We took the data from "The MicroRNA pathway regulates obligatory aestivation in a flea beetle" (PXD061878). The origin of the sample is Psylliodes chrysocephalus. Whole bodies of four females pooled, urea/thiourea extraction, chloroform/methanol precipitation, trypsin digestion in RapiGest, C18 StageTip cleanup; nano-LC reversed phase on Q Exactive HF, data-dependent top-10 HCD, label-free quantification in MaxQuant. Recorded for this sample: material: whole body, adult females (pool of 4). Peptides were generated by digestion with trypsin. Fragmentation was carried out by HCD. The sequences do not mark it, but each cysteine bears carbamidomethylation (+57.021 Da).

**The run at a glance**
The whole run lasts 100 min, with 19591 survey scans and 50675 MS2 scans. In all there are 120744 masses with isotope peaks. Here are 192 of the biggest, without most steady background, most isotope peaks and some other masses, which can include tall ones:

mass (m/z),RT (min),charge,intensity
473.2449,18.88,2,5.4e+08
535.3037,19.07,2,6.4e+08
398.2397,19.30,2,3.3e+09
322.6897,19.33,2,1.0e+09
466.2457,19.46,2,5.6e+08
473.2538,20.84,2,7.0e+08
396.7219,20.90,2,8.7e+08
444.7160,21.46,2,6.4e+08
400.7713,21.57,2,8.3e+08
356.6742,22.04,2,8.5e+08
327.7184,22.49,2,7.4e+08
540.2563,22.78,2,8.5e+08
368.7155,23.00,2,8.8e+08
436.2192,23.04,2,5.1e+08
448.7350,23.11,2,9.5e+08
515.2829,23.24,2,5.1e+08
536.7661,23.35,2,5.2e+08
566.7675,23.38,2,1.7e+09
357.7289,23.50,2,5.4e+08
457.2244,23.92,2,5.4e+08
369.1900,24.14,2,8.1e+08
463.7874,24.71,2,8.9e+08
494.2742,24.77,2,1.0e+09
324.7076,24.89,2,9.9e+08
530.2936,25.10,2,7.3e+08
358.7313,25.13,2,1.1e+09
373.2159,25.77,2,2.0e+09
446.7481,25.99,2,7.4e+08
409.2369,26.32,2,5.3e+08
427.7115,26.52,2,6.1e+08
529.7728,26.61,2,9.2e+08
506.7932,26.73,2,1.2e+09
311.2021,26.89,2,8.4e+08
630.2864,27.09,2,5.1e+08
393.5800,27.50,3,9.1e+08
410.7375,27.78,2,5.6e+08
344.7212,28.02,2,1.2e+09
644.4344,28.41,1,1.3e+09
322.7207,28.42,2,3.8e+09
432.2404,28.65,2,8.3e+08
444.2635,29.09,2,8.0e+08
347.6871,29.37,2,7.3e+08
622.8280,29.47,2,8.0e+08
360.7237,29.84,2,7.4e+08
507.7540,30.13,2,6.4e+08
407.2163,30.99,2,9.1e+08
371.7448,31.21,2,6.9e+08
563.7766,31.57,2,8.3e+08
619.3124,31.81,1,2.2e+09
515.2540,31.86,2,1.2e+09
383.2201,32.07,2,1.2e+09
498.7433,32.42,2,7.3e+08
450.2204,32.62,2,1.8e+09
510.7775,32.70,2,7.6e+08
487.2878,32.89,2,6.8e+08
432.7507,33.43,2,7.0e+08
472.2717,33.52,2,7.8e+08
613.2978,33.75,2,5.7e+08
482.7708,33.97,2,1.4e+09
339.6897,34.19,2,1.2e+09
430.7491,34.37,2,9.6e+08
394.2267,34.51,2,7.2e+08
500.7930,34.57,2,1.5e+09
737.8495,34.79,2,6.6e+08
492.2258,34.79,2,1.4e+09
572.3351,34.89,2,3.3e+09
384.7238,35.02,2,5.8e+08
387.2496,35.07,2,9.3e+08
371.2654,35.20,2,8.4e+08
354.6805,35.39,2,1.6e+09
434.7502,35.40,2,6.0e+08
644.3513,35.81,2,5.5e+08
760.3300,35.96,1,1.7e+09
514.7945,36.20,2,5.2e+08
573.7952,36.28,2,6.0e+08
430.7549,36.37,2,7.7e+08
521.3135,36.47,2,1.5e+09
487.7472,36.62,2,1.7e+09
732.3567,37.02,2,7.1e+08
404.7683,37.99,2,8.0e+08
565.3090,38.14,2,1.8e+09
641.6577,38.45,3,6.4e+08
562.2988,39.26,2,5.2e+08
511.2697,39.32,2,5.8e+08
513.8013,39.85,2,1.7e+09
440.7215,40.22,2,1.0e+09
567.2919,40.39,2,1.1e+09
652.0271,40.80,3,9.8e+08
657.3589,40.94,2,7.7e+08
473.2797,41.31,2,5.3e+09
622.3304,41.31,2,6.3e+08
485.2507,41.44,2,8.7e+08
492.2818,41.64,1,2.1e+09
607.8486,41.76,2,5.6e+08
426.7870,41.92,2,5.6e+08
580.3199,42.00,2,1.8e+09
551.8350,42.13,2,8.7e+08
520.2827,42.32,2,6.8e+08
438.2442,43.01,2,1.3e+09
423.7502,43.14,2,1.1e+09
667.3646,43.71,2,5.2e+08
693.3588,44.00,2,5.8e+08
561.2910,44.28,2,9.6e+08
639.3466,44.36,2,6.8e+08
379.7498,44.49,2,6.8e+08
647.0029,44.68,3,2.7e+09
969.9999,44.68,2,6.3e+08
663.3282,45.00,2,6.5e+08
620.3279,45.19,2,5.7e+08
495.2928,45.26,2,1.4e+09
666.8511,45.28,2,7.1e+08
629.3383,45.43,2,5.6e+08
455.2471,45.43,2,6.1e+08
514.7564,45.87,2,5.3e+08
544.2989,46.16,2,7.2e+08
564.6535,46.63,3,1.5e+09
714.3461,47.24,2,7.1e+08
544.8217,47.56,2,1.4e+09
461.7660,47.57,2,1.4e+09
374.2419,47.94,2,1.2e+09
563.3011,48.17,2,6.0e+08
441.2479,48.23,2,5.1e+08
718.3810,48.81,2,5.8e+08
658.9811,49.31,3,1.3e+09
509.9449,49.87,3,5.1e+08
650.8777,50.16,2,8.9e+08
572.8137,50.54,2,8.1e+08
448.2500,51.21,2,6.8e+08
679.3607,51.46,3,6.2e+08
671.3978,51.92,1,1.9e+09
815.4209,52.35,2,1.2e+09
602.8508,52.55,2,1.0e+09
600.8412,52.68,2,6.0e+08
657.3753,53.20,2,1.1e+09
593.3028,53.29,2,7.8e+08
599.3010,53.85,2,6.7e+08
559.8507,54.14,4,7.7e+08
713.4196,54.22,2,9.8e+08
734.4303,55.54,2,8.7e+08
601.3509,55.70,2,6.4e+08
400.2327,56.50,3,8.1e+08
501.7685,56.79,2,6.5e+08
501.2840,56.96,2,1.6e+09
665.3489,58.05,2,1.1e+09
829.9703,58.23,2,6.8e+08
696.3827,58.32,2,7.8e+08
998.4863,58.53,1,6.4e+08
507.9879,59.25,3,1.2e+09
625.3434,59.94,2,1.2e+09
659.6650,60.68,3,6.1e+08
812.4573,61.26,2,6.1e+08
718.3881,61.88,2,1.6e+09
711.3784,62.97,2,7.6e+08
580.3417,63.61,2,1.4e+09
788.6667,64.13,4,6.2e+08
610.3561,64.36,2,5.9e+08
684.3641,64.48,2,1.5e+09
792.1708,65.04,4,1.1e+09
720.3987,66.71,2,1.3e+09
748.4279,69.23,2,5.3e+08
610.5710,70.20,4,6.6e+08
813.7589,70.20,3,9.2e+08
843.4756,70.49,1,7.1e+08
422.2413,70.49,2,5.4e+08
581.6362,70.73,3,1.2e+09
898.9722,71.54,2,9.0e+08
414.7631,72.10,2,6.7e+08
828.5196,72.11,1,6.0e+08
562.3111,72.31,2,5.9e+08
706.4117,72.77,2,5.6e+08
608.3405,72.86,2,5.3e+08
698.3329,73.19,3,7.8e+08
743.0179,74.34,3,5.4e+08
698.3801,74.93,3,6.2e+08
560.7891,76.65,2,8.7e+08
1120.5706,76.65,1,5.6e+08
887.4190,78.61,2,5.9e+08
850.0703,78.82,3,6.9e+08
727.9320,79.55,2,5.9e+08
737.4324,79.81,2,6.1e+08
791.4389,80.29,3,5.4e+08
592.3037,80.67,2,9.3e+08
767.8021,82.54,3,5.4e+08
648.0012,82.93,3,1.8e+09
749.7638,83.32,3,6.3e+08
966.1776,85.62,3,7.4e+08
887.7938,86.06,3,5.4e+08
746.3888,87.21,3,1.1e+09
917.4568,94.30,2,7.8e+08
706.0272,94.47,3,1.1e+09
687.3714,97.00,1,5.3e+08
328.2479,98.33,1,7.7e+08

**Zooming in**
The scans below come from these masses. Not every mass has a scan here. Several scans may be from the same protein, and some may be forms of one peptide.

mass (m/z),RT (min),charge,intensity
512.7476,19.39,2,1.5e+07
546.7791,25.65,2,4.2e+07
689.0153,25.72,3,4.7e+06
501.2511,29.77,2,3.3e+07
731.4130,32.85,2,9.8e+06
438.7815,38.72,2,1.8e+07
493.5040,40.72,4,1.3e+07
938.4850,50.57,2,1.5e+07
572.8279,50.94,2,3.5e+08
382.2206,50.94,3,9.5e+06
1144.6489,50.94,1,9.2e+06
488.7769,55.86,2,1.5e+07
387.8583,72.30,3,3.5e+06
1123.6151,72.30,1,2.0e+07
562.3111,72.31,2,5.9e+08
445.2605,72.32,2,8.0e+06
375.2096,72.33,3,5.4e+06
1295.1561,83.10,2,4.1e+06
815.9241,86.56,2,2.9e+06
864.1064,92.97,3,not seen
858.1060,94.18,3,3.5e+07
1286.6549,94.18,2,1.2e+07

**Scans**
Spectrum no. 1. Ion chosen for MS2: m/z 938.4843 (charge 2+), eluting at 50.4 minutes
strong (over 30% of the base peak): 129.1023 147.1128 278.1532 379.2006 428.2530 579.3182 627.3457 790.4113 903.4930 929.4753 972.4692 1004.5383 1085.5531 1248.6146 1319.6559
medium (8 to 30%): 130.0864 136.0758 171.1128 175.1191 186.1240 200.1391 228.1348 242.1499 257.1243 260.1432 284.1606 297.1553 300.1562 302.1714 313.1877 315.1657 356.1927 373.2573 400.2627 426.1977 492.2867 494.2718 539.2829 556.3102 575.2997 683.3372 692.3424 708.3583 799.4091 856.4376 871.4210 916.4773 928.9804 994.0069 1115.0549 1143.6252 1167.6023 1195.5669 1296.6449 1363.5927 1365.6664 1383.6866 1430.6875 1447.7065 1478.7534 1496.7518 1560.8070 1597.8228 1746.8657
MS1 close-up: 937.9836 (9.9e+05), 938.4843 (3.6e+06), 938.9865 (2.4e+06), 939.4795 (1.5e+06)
Rank 1: KGELQAYLTYESITMK isolated at M+1 (very strong, 99%)
Fragment ions: 379.2006 y3, 278.1532 y2, 129.1023 y1-H2O, 1319.6559 y11, 790.4113 b7, 972.4692 y8, 579.3182 y5, 1248.6146 y10, 147.1128 y1, 627.3457 b6, 1085.5531 y9, 929.4753 parent-NH3++, 1004.5383 b9, 428.2530 b4, 903.4930 b8, 928.9804 parent-H2O++, 556.3102 b5, 1296.6449 b11, 1447.7065 y12, 1383.6866 b12, 130.0864 y1-NH3, 871.4210 y7, 297.1553 b3-H2O, 315.1657 b3, 136.0758 immonium Y, 799.4091 b14++, 708.3583 y6, 1365.6664 b12-H2O, 539.2829 b5-NH3, 1746.8657 y15, 1167.6023 b10, 1496.7518 b13, 683.3372 b12-H2O++, 575.2997 b10-H2O++, 284.1606 internal SIT-H2O, 492.2867 y4, 692.3424 b12++, 1597.8228 b14, 1560.8070 y13, 242.1499 internal LQ, 1478.7534 b13-H2O, 313.1877 internal LQA, 302.1714 internal SIT, 300.1562 internal GEL, 260.1432 y2-H2O, 186.1240 b2, 1430.6875 y12-NH3

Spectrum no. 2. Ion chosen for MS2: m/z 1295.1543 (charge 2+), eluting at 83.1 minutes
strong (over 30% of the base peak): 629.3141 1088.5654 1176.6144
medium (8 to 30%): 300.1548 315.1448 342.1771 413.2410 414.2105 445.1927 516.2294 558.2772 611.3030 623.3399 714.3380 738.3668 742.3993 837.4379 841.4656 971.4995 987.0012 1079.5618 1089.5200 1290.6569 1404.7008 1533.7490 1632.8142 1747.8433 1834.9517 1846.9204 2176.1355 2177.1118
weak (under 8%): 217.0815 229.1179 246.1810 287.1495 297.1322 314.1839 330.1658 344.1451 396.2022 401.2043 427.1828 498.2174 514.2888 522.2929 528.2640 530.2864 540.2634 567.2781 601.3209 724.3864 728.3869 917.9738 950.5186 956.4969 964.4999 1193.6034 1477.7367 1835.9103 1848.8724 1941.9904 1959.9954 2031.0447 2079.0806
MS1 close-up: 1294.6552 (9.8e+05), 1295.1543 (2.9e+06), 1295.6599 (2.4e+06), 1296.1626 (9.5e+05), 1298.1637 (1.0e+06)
Rank 1: QWVPPFPLFGQVASAHIFTFDGK (strong, 90%)
Fragment ions: 1088.5654 y20++, 738.3668 b6-NH3, 315.1448 b2, 414.2105 b3, 1834.9517 y17, 2176.1355 y20, 1079.5618 y20-H2O++, 714.3380 y6, 287.1495 a2, 567.2781 y5, 396.2022 b3-H2O, 917.9738 y17++, 1193.6034 y11, 1477.7367 y14, 2079.0806 y19, 964.4999 y8, 297.1322 b2-H2O

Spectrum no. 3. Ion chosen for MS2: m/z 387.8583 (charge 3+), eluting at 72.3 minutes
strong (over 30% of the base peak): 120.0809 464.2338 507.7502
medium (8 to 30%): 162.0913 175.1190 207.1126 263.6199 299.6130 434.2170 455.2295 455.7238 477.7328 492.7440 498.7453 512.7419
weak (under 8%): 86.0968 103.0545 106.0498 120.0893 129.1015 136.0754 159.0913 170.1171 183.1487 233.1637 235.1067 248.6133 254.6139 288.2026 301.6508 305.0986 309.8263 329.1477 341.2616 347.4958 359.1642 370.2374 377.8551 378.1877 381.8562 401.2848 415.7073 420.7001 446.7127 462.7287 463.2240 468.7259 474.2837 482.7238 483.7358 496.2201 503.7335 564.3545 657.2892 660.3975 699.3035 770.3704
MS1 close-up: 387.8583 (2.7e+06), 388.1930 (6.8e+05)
Rank 1: FSPIDYLLR plus a calcium ion in place of two protons (+37.947 Da), site not determined (strong, 90%)
Fragment ions: 120.0809 immonium F, 464.2338 y7++, 507.7502 y8++, 207.1126 a2, 455.2295 y7-H2O++, 175.1190 y1, 498.7453 y8-H2O++, 455.7238 y7-NH3++, 86.0968 immonium L/I, 288.2026 y2, 309.8263 y7+++, 564.3545 y4, 401.2848 y3, 359.1642 y5++, 235.1067 b2, 136.0754 immonium Y, 415.7073 y6++, 381.8562 parent-H2O+++

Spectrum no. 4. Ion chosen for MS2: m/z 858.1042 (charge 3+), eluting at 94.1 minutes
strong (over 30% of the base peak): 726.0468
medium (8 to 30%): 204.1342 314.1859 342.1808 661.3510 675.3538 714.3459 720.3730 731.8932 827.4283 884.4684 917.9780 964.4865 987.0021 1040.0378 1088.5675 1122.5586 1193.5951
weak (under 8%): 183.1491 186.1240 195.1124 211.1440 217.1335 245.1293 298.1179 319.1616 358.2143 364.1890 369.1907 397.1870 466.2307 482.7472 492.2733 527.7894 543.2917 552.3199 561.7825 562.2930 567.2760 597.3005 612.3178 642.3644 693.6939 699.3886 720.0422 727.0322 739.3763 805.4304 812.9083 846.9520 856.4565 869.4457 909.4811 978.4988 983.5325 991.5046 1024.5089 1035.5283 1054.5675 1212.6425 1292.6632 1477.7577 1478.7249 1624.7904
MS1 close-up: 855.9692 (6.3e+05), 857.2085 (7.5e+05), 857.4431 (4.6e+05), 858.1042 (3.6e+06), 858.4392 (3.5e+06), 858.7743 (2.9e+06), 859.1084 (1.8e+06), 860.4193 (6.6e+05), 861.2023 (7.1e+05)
Compared with scan 2, the neutral mass is about 17.00 Da lighter. Shared peaks include that scan's y5, y6, y8, y11, y14, y17++ and y20++.
Rank 1: [-17.0265]-QWVPPFPLFGQVASAHIFTFDGK (very strong, 99%)
Fragment ions: 726.0468 y20+++, 917.9780 y17++, 1088.5675 y20++, 204.1342 y2, 342.1808 internal PPF, 714.3459 y6, 827.4283 y7, 1193.5951 y11, 964.4865 y8, 1040.0378 y19++, 1122.5586 y10, 482.7472 y8++, 567.2760 y5, 298.1179 b2, 217.1335 internal PF-CO, 812.9083 y15++, 397.1870 b3, 245.1293 internal PF, 991.5046 y18++, 319.1616 y3, 211.1440 internal PL, 466.2307 y4, 699.3886 internal PPFPLF, 552.3199 internal PPFPL, 1035.5283 y9, 1477.7577 y14, 1292.6632 y12, 183.1491 internal PL-CO, 739.3763 y14++, 369.1907 a3, 869.4457 y16++, 195.1124 internal PP, 358.2143 internal FPL, 561.7825 y10++, 543.2917 internal PLFGQ, 642.3644 internal PLFGQV, 597.3005 y11++, 186.1240 y2-H2O

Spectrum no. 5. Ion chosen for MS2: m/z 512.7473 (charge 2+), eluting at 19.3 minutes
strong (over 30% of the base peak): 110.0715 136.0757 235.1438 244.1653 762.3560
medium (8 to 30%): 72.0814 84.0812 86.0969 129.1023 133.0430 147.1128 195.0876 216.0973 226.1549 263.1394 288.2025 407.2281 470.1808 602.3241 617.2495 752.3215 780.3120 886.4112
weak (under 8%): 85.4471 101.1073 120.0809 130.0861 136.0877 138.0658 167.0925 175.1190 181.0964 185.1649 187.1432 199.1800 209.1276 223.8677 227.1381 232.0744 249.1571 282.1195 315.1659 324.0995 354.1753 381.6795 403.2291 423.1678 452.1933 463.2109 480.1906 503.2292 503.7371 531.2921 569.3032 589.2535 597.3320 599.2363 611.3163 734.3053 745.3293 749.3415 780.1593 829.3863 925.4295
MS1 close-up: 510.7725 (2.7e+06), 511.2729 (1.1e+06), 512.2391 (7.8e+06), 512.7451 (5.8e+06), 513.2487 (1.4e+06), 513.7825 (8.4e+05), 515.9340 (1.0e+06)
Rank 1: VYCAQDLR (very strong, 99%)
Fragment ions: 136.0757 immonium Y, 235.1438 a2, 762.3560 y6, 288.2025 y2, 602.3241 y5, 72.0814 immonium V, 133.0430 immonium C(cam), 263.1394 b2, 86.0969 immonium L/I, 531.2921 y4, 925.4295 y7, 423.1678 b3, 381.6795 y6++, 463.2109 y7++, 175.1190 y1, 745.3293 y6-NH3, 403.2291 y3, 503.7371 parent-H2O++

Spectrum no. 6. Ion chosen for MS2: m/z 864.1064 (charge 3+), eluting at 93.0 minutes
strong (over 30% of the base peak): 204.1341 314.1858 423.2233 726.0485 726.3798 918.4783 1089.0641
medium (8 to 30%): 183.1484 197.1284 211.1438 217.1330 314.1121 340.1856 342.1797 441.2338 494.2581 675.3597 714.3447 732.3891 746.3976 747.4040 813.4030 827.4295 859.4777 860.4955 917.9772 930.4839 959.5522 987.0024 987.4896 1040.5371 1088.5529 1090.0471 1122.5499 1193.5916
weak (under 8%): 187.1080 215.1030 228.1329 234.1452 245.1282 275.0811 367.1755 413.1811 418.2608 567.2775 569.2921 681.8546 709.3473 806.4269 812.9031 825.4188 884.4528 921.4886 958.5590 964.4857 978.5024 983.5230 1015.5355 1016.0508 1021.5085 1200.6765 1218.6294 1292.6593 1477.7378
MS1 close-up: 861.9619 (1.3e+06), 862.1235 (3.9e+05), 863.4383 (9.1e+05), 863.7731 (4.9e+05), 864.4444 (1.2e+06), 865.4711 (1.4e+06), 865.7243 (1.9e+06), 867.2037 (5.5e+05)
Rank 1: QWVPPFPLFGQ[+0.9840]VASAHIFTFDGK (very weak, 35%); or Q[+0.9840]WVPPFPLFGQVASAHIFTFDGK (very weak, 30%); or something unlisted (very weak, 35%)
The fragments leave the site open.
Fragment ions under the best match: 918.4783 y17++, 1089.0641 y20++, 204.1341 y2, 342.1797 internal PPF, 714.3447 y6, 930.4839 b17-NH3++, 1122.5499 y10, 1193.5916 y11, 827.4295 y7, 1040.5371 y19++, 813.4030 y15++, 964.4857 y8, 187.1080 y2-NH3, 567.2775 y5, 1292.6593 y12

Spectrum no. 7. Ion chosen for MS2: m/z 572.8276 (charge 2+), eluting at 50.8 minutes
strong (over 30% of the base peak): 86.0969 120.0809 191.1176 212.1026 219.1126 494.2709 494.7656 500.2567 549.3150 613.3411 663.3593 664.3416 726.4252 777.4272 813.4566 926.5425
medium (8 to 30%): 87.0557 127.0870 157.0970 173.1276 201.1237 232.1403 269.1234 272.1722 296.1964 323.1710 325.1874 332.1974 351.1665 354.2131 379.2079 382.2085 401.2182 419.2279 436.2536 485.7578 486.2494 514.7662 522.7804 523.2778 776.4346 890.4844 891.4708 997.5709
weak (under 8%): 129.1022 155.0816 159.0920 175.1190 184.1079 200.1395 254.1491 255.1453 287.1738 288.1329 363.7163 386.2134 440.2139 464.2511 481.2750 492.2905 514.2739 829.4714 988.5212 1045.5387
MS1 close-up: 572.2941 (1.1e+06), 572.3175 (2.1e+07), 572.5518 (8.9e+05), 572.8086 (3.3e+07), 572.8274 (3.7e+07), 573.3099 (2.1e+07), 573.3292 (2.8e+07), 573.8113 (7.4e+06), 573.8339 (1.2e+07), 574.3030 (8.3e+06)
Rank 1: FALSLLNNPR (very strong, 99%)
Fragment ions: 219.1126 b2, 813.4566 y7, 120.0809 immonium F, 191.1176 a2, 86.0969 immonium L/I, 613.3411 y5, 212.1026 internal NP, 500.2567 y4, 726.4252 y6, 926.5425 y8, 201.1237 internal LS, 401.2182 b4-H2O, 272.1722 y2, 332.1974 b3, 173.1276 internal LS-CO, 997.5709 y9, 87.0557 immonium N, 419.2279 b4, 184.1079 internal NP-CO, 175.1190 y1, 386.2134 y3, 255.1453 y2-NH3, 363.7163 y6++

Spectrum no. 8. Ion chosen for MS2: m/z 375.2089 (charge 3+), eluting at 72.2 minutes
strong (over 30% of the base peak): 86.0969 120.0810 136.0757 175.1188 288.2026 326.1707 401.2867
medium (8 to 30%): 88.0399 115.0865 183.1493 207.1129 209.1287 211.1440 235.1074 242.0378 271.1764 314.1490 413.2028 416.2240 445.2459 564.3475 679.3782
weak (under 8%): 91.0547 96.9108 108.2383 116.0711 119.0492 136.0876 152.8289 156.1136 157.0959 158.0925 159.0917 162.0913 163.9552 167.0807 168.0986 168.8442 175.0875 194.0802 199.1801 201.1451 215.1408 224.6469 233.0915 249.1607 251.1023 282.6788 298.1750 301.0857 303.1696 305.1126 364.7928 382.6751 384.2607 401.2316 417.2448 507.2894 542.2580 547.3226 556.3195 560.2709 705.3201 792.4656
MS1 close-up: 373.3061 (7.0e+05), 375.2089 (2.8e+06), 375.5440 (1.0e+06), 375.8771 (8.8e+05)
Relative to scan 3, this peptide measures about 37.95 Da lighter. The peaks in common include scan 3's b2, y1, y2, y3 and y4.
Rank 1: FSPIDYLLR (very strong, 99%)
Fragment ions: 288.2026 y2, 136.0757 immonium Y, 401.2867 y3, 326.1707 internal PID, 86.0969 immonium L/I, 175.1188 y1, 120.0810 immonium F, 183.1493 internal PI-CO, 564.3475 y4, 314.1490 b3-H2O, 207.1129 a2, 88.0399 immonium D, 679.3782 y5, 271.1764 y2-NH3, 235.1074 b2, 413.2028 internal SPID, 211.1440 internal PI, 445.2459 b4, 560.2709 b5, 792.4656 y6, 705.3201 b6-H2O, 282.6788 y4++, 158.0925 y1-NH3, 201.1451 y3++, 542.2580 b5-H2O, 547.3226 y4-NH3, 384.2607 y3-NH3, 298.1750 internal SPI

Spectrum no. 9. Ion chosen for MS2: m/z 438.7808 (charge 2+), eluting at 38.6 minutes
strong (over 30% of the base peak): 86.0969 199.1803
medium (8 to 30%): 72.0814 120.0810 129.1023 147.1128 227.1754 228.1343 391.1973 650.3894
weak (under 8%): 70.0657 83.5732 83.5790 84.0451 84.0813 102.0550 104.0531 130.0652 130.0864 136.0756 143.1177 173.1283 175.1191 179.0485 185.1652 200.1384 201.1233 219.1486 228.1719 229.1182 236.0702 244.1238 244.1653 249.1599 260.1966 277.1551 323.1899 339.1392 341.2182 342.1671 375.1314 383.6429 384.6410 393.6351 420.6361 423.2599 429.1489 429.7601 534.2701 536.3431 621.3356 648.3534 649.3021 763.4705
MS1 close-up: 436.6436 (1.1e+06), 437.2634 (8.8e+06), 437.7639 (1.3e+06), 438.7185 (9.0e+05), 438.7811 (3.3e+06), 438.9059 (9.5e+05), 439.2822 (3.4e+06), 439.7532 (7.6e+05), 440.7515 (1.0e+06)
Rank 1: LINIYIK (very strong, 98%)
Fragment ions: 86.0969 immonium L/I, 199.1803 a2, 650.3894 y5, 227.1754 b2, 129.1023 y1-H2O, 228.1343 internal IN, 147.1128 y1, 391.1973 internal NIY, 423.2599 y3, 136.0756 immonium Y, 84.0813 immonium K-NH3, 260.1966 y2, 341.2182 b3, 130.0864 y1-NH3, 200.1384 internal IN-CO, 249.1599 internal IY-CO, 763.4705 y6, 536.3431 y4, 277.1551 internal IY

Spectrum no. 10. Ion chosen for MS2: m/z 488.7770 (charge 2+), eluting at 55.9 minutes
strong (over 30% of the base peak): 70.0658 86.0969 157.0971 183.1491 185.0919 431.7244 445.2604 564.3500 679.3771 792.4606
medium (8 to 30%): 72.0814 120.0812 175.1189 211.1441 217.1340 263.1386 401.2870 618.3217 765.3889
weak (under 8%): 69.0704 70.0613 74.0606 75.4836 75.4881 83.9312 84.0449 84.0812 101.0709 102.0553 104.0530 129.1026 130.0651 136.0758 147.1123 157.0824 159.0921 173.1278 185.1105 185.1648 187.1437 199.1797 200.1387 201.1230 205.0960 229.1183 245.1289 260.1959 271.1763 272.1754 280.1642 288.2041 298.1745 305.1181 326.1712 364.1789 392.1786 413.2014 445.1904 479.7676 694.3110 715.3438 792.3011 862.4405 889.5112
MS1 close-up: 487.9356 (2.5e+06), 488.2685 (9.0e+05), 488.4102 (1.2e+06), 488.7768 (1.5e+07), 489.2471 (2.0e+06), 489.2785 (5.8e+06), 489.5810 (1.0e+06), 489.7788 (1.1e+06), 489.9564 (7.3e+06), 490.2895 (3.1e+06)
Against scan 8, this peptide measures about 147.07 Da lighter. The peaks in common include that scan's y1, y2, y3, y4, y5 and y6. Shifted by that mass: that scan's b4 to 298.1745 (b3 here), b5 to 413.2014 (b4 here).
Rank 1: SPIDYLLR (very strong, 99%)
Fragment ions: 86.0969 immonium L/I, 679.3771 y5, 70.0658 immonium P, 157.0971 a2, 185.0919 b2, 445.2604 y7++, 792.4606 y6, 183.1491 internal PI-CO, 564.3500 y4, 175.1189 y1, 211.1441 internal PI, 401.2870 y3, 229.1183 internal ID, 288.2041 y2, 326.1712 internal PID, 298.1745 b3, 201.1230 internal ID-CO, 413.2014 b4, 280.1642 b3-H2O, 271.1763 y2-NH3, 479.7676 parent-H2O++, 136.0758 immonium Y, 889.5112 y7, 392.1786 internal IDY

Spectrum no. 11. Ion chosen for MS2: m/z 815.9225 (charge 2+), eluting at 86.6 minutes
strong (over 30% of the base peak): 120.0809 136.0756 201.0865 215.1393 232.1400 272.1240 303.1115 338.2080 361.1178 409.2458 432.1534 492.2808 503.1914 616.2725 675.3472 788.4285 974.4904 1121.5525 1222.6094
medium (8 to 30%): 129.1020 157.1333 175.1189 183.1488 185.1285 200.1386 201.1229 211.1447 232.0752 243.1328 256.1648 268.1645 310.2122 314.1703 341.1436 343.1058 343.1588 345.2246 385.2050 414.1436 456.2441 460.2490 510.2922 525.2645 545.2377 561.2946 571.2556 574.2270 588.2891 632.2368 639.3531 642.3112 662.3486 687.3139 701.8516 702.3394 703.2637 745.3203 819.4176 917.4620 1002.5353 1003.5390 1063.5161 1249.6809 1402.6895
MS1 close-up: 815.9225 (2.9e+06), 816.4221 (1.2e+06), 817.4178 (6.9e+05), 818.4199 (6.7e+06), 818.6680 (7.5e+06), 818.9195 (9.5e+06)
Rank 1: [-17.0265]-QIIATFGELSQDIGR (very strong, 99%)
Fragment ions: 974.4904 y9, 492.2808 b5-H2O, 338.2080 b3, 1121.5525 y10, 120.0809 immonium F, 675.3472 y6, 409.2458 b4, 788.4285 y7, 232.1400 y2, 1222.6094 y11, 510.2922 b5, 345.2246 y3, 639.3531 b6-H2O, 917.4620 y8, 175.1189 y1, 310.2122 a3, 460.2490 y4

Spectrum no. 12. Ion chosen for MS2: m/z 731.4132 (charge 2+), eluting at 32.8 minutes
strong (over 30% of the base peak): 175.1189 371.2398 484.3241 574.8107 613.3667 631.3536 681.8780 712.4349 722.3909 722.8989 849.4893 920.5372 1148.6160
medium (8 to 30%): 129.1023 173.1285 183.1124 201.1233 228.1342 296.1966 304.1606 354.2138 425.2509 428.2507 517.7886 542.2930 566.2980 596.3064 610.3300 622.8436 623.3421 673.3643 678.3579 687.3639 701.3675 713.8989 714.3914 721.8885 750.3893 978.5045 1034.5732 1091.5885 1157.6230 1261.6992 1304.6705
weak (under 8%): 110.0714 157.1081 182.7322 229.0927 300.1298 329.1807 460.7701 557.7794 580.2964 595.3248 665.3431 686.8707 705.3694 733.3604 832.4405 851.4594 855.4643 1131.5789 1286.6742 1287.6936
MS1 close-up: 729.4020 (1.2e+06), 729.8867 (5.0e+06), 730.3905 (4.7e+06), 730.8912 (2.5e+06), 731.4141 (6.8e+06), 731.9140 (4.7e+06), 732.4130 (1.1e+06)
Rank 1: VTLNNAHVELPVR (very strong, 99%)
Fragment ions: 722.8989 parent-NH3++, 849.4893 y7, 631.3536 y11++, 722.3909 a7, 371.2398 y3, 712.4349 y6, 681.8780 y12++, 613.3667 y5, 175.1189 y1, 574.8107 y10++, 484.3241 y4, 920.5372 y8, 1148.6160 y10, 201.1233 b2, 1034.5732 y9, 296.1966 b3-H2O, 750.3893 b7, 425.2509 y7++, 1261.6992 y11, 173.1285 a2, 978.5045 b9, 1091.5885 b10, 517.7886 y9++, 673.3643 y12-NH3++, 183.1124 b2-H2O, 354.2138 y3-NH3, 623.3421 y11-NH3++ M+1, 428.2507 b4, 566.2980 y10-NH3++, 622.8436 y11-NH3++, 596.3064 b6-NH3, 542.2930 b5, 228.1342 internal LN, 733.3604 b7-NH3, 460.7701 y8++, 157.1081 y1-H2O, 595.3248 b6-H2O, 329.1807 internal TLN, 300.1298 internal NNA, 110.0714 immonium H, 1287.6936 b12, 229.0927 internal NN

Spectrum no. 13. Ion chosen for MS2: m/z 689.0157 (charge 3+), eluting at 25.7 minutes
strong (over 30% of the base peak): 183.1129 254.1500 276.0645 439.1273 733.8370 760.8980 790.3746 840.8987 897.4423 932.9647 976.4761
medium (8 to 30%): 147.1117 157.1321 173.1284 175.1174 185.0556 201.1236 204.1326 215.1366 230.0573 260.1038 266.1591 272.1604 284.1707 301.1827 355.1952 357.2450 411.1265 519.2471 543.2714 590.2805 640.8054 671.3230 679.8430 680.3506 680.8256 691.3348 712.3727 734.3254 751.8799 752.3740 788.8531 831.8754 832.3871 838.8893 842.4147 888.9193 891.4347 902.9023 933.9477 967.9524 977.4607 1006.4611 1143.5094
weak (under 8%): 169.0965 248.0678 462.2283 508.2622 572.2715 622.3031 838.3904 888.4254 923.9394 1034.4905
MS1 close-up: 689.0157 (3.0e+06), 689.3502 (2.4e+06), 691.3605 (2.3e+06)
Rank 1: ISAITLADHHDSITANSNGK (very strong, 99%)
Fragment ions: 840.8987 y16++, 254.1500 b3-H2O, 976.4761 y19++, 932.9647 y18++, 790.3746 y15++, 183.1129 b2-H2O, 733.8370 y14++, 897.4423 y17++, 201.1236 b2, 272.1604 b3, 173.1284 a2, 640.8054 y12++, 832.3871 y16-NH3++, 691.3348 y7, 204.1326 y2, 147.1117 y1, 519.2471 y5, 888.9193 y17-NH3++, 1006.4611 y10, 967.9524 y19-NH3++, 215.1366 internal IT, 590.2805 y6, 923.9394 y18-H2O++, 572.2715 y11++, 888.4254 y17-H2O++, 622.3031 b12-H2O++

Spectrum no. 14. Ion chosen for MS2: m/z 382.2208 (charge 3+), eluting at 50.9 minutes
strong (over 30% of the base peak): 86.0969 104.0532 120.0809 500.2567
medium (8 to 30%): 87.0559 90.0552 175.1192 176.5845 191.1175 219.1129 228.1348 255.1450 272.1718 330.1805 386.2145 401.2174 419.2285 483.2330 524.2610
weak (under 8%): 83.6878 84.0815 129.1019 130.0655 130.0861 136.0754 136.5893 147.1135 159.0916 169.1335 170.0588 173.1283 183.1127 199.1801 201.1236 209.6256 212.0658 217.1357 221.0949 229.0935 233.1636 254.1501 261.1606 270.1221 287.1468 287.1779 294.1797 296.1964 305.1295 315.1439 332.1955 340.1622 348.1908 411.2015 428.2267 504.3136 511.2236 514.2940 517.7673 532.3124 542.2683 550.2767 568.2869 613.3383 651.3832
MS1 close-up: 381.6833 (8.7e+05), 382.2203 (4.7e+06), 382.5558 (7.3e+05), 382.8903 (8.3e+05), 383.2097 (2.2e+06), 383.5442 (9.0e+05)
Same neutral mass as scan 7, in a different charge state and at about the same time. The peaks in common include that scan's b2, b3, b4, y1, y2, y3, y4 and y5.
Rank 1: FALSLLNNPR (very strong, 99%)
Fragment ions: 86.0969 immonium L/I, 500.2567 y4, 120.0809 immonium F, 272.1718 y2, 401.2174 b4-H2O, 175.1192 y1, 87.0559 immonium N, 219.1129 b2, 255.1450 y2-NH3, 386.2145 y3, 483.2330 y4-NH3, 419.2285 b4, 191.1175 a2, 228.1348 internal LN, 201.1236 internal LS, 332.1955 b3, 613.3383 y5, 504.3136 a5, 173.1283 internal LS-CO, 183.1127 internal LS-H2O, 532.3124 b5, 136.5893 y2++, 229.0935 internal NN

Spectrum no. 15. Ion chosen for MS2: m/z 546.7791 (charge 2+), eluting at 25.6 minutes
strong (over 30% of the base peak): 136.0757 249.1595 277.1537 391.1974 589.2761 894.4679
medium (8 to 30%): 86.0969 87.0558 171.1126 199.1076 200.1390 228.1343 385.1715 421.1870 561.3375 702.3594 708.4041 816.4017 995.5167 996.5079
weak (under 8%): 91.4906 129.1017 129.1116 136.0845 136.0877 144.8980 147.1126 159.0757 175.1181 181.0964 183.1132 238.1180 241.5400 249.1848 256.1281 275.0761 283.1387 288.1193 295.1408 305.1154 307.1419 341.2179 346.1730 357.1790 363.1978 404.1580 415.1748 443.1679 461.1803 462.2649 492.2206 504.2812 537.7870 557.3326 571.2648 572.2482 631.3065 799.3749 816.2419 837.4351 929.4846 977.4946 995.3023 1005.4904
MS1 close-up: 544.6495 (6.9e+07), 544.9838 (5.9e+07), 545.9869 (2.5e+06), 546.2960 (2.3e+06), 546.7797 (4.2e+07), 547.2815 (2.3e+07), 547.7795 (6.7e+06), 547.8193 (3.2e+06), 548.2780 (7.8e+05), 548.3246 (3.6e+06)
Rank 1: YLNLPANCK (very strong, 99%)
Fragment ions: 589.2761 y5, 136.0757 immonium Y, 249.1595 a2, 391.1974 b3, 277.1537 b2, 816.4017 y7, 86.0969 immonium L/I, 200.1390 internal LN-CO, 228.1343 internal LN, 702.3594 y6, 421.1870 y3, 87.0558 immonium N, 799.3749 y7-NH3, 363.1978 a3, 492.2206 y4, 572.2482 y5-NH3, 283.1387 internal PAN, 307.1419 y2, 129.1017 y1-H2O, 929.4846 y8, 295.1408 y5++, 504.2812 b4, 443.1679 internal PANC, 147.1126 y1, 341.2179 internal LNL, 404.1580 y3-NH3

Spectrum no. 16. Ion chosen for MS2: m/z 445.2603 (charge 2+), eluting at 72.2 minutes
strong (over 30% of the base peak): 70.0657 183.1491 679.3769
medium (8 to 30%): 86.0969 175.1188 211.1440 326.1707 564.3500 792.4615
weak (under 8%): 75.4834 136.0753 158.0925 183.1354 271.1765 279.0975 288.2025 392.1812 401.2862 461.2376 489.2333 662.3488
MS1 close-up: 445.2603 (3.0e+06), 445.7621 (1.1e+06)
Relative to scan 10, this peptide measures about 87.03 Da lighter. Recurring here: scan 10's y1, y2, y3, y4, y5 and y6. Moved by the same mass: that scan's b3 to 211.1440 (b2 here), b4 to 326.1707 (b3 here).
Rank 1: PIDYLLR (very strong, 99%)
Fragment ions: 183.1491 a2, 70.0657 immonium P, 679.3769 y5, 564.3500 y4, 211.1440 b2, 792.4615 y6, 175.1188 y1, 326.1707 b3, 86.0969 immonium L/I, 401.2862 y3, 392.1812 internal IDY, 288.2025 y2, 271.1765 y2-NH3, 279.0975 internal DY, 136.0753 immonium Y, 489.2333 b4, 158.0925 y1-NH3, 662.3488 y5-NH3, 461.2376 a4

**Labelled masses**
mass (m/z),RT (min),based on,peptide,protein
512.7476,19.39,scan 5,VYCAQDLR,Apolipophorin (A0A9P0CET2)
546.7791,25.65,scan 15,YLNLPANCK,Apolipophorin (A0A9P0CET2)
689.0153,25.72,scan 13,ISAITLADHHDSITANSNGK,Apolipophorin (A0A9P0CET2)
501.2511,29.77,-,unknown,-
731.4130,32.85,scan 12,VTLNNAHVELPVR,Apolipophorin (A0A9P0CET2)
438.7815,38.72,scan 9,LINIYIK,Apolipophorin (A0A9P0CET2)
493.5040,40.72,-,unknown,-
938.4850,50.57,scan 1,KGELQAYLTYESITMK isolated at M+1,Apolipophorin (A0A9P0CET2)
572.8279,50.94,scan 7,FALSLLNNPR,Apolipophorin (A0A9P0CET2)
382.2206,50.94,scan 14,FALSLLNNPR,Apolipophorin (A0A9P0CET2)
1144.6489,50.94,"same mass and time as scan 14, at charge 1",FALSLLNNPR,Apolipophorin (A0A9P0CET2)
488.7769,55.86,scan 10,SPIDYLLR,Apolipophorin (A0A9P0CET2)
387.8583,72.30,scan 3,"FSPIDYLLR and a calcium ion in place of two protons (+37.947 Da), position not fixed by the fragments",Apolipophorin (A0A9P0CET2)
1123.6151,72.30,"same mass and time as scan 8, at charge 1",FSPIDYLLR,Apolipophorin (A0A9P0CET2)
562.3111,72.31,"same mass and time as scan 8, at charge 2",FSPIDYLLR,Apolipophorin (A0A9P0CET2)
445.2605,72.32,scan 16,PIDYLLR,Apolipophorin (A0A9P0CET2)
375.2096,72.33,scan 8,FSPIDYLLR,Apolipophorin (A0A9P0CET2)
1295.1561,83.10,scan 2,QWVPPFPLFGQVASAHIFTFDGK,Apolipophorin (A0A9P0CET2)
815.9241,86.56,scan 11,[-17.0265]-QIIATFGELSQDIGR,Apolipophorin (A0A9P0CET2)
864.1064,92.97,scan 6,QWVPPFPLFGQ[+0.9840]VASAHIFTFDGK (only a guess),"Apolipophorin (A0A9P0CET2), if the peptide is right"
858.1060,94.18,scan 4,[-17.0265]-QWVPPFPLFGQVASAHIFTFDGK,Apolipophorin (A0A9P0CET2)
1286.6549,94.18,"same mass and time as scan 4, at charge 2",[-17.0265]-QWVPPFPLFGQVASAHIFTFDGK,Apolipophorin (A0A9P0CET2)

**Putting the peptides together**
- Scans 1, 2, 3, 4, 5, 7, 8, 9, 10, 11, 12, 13, 14, 15 and 16: 12 peptides of Apolipophorin (PSYICH_LOCUS3168, A0A9P0CET2). These scans cover residues 2605-2619, 2724-2730, 2769-2777, 2787-2828, 2851-2899 and 2906-2913 of its 3356 residues. Scan 6 may belong here too.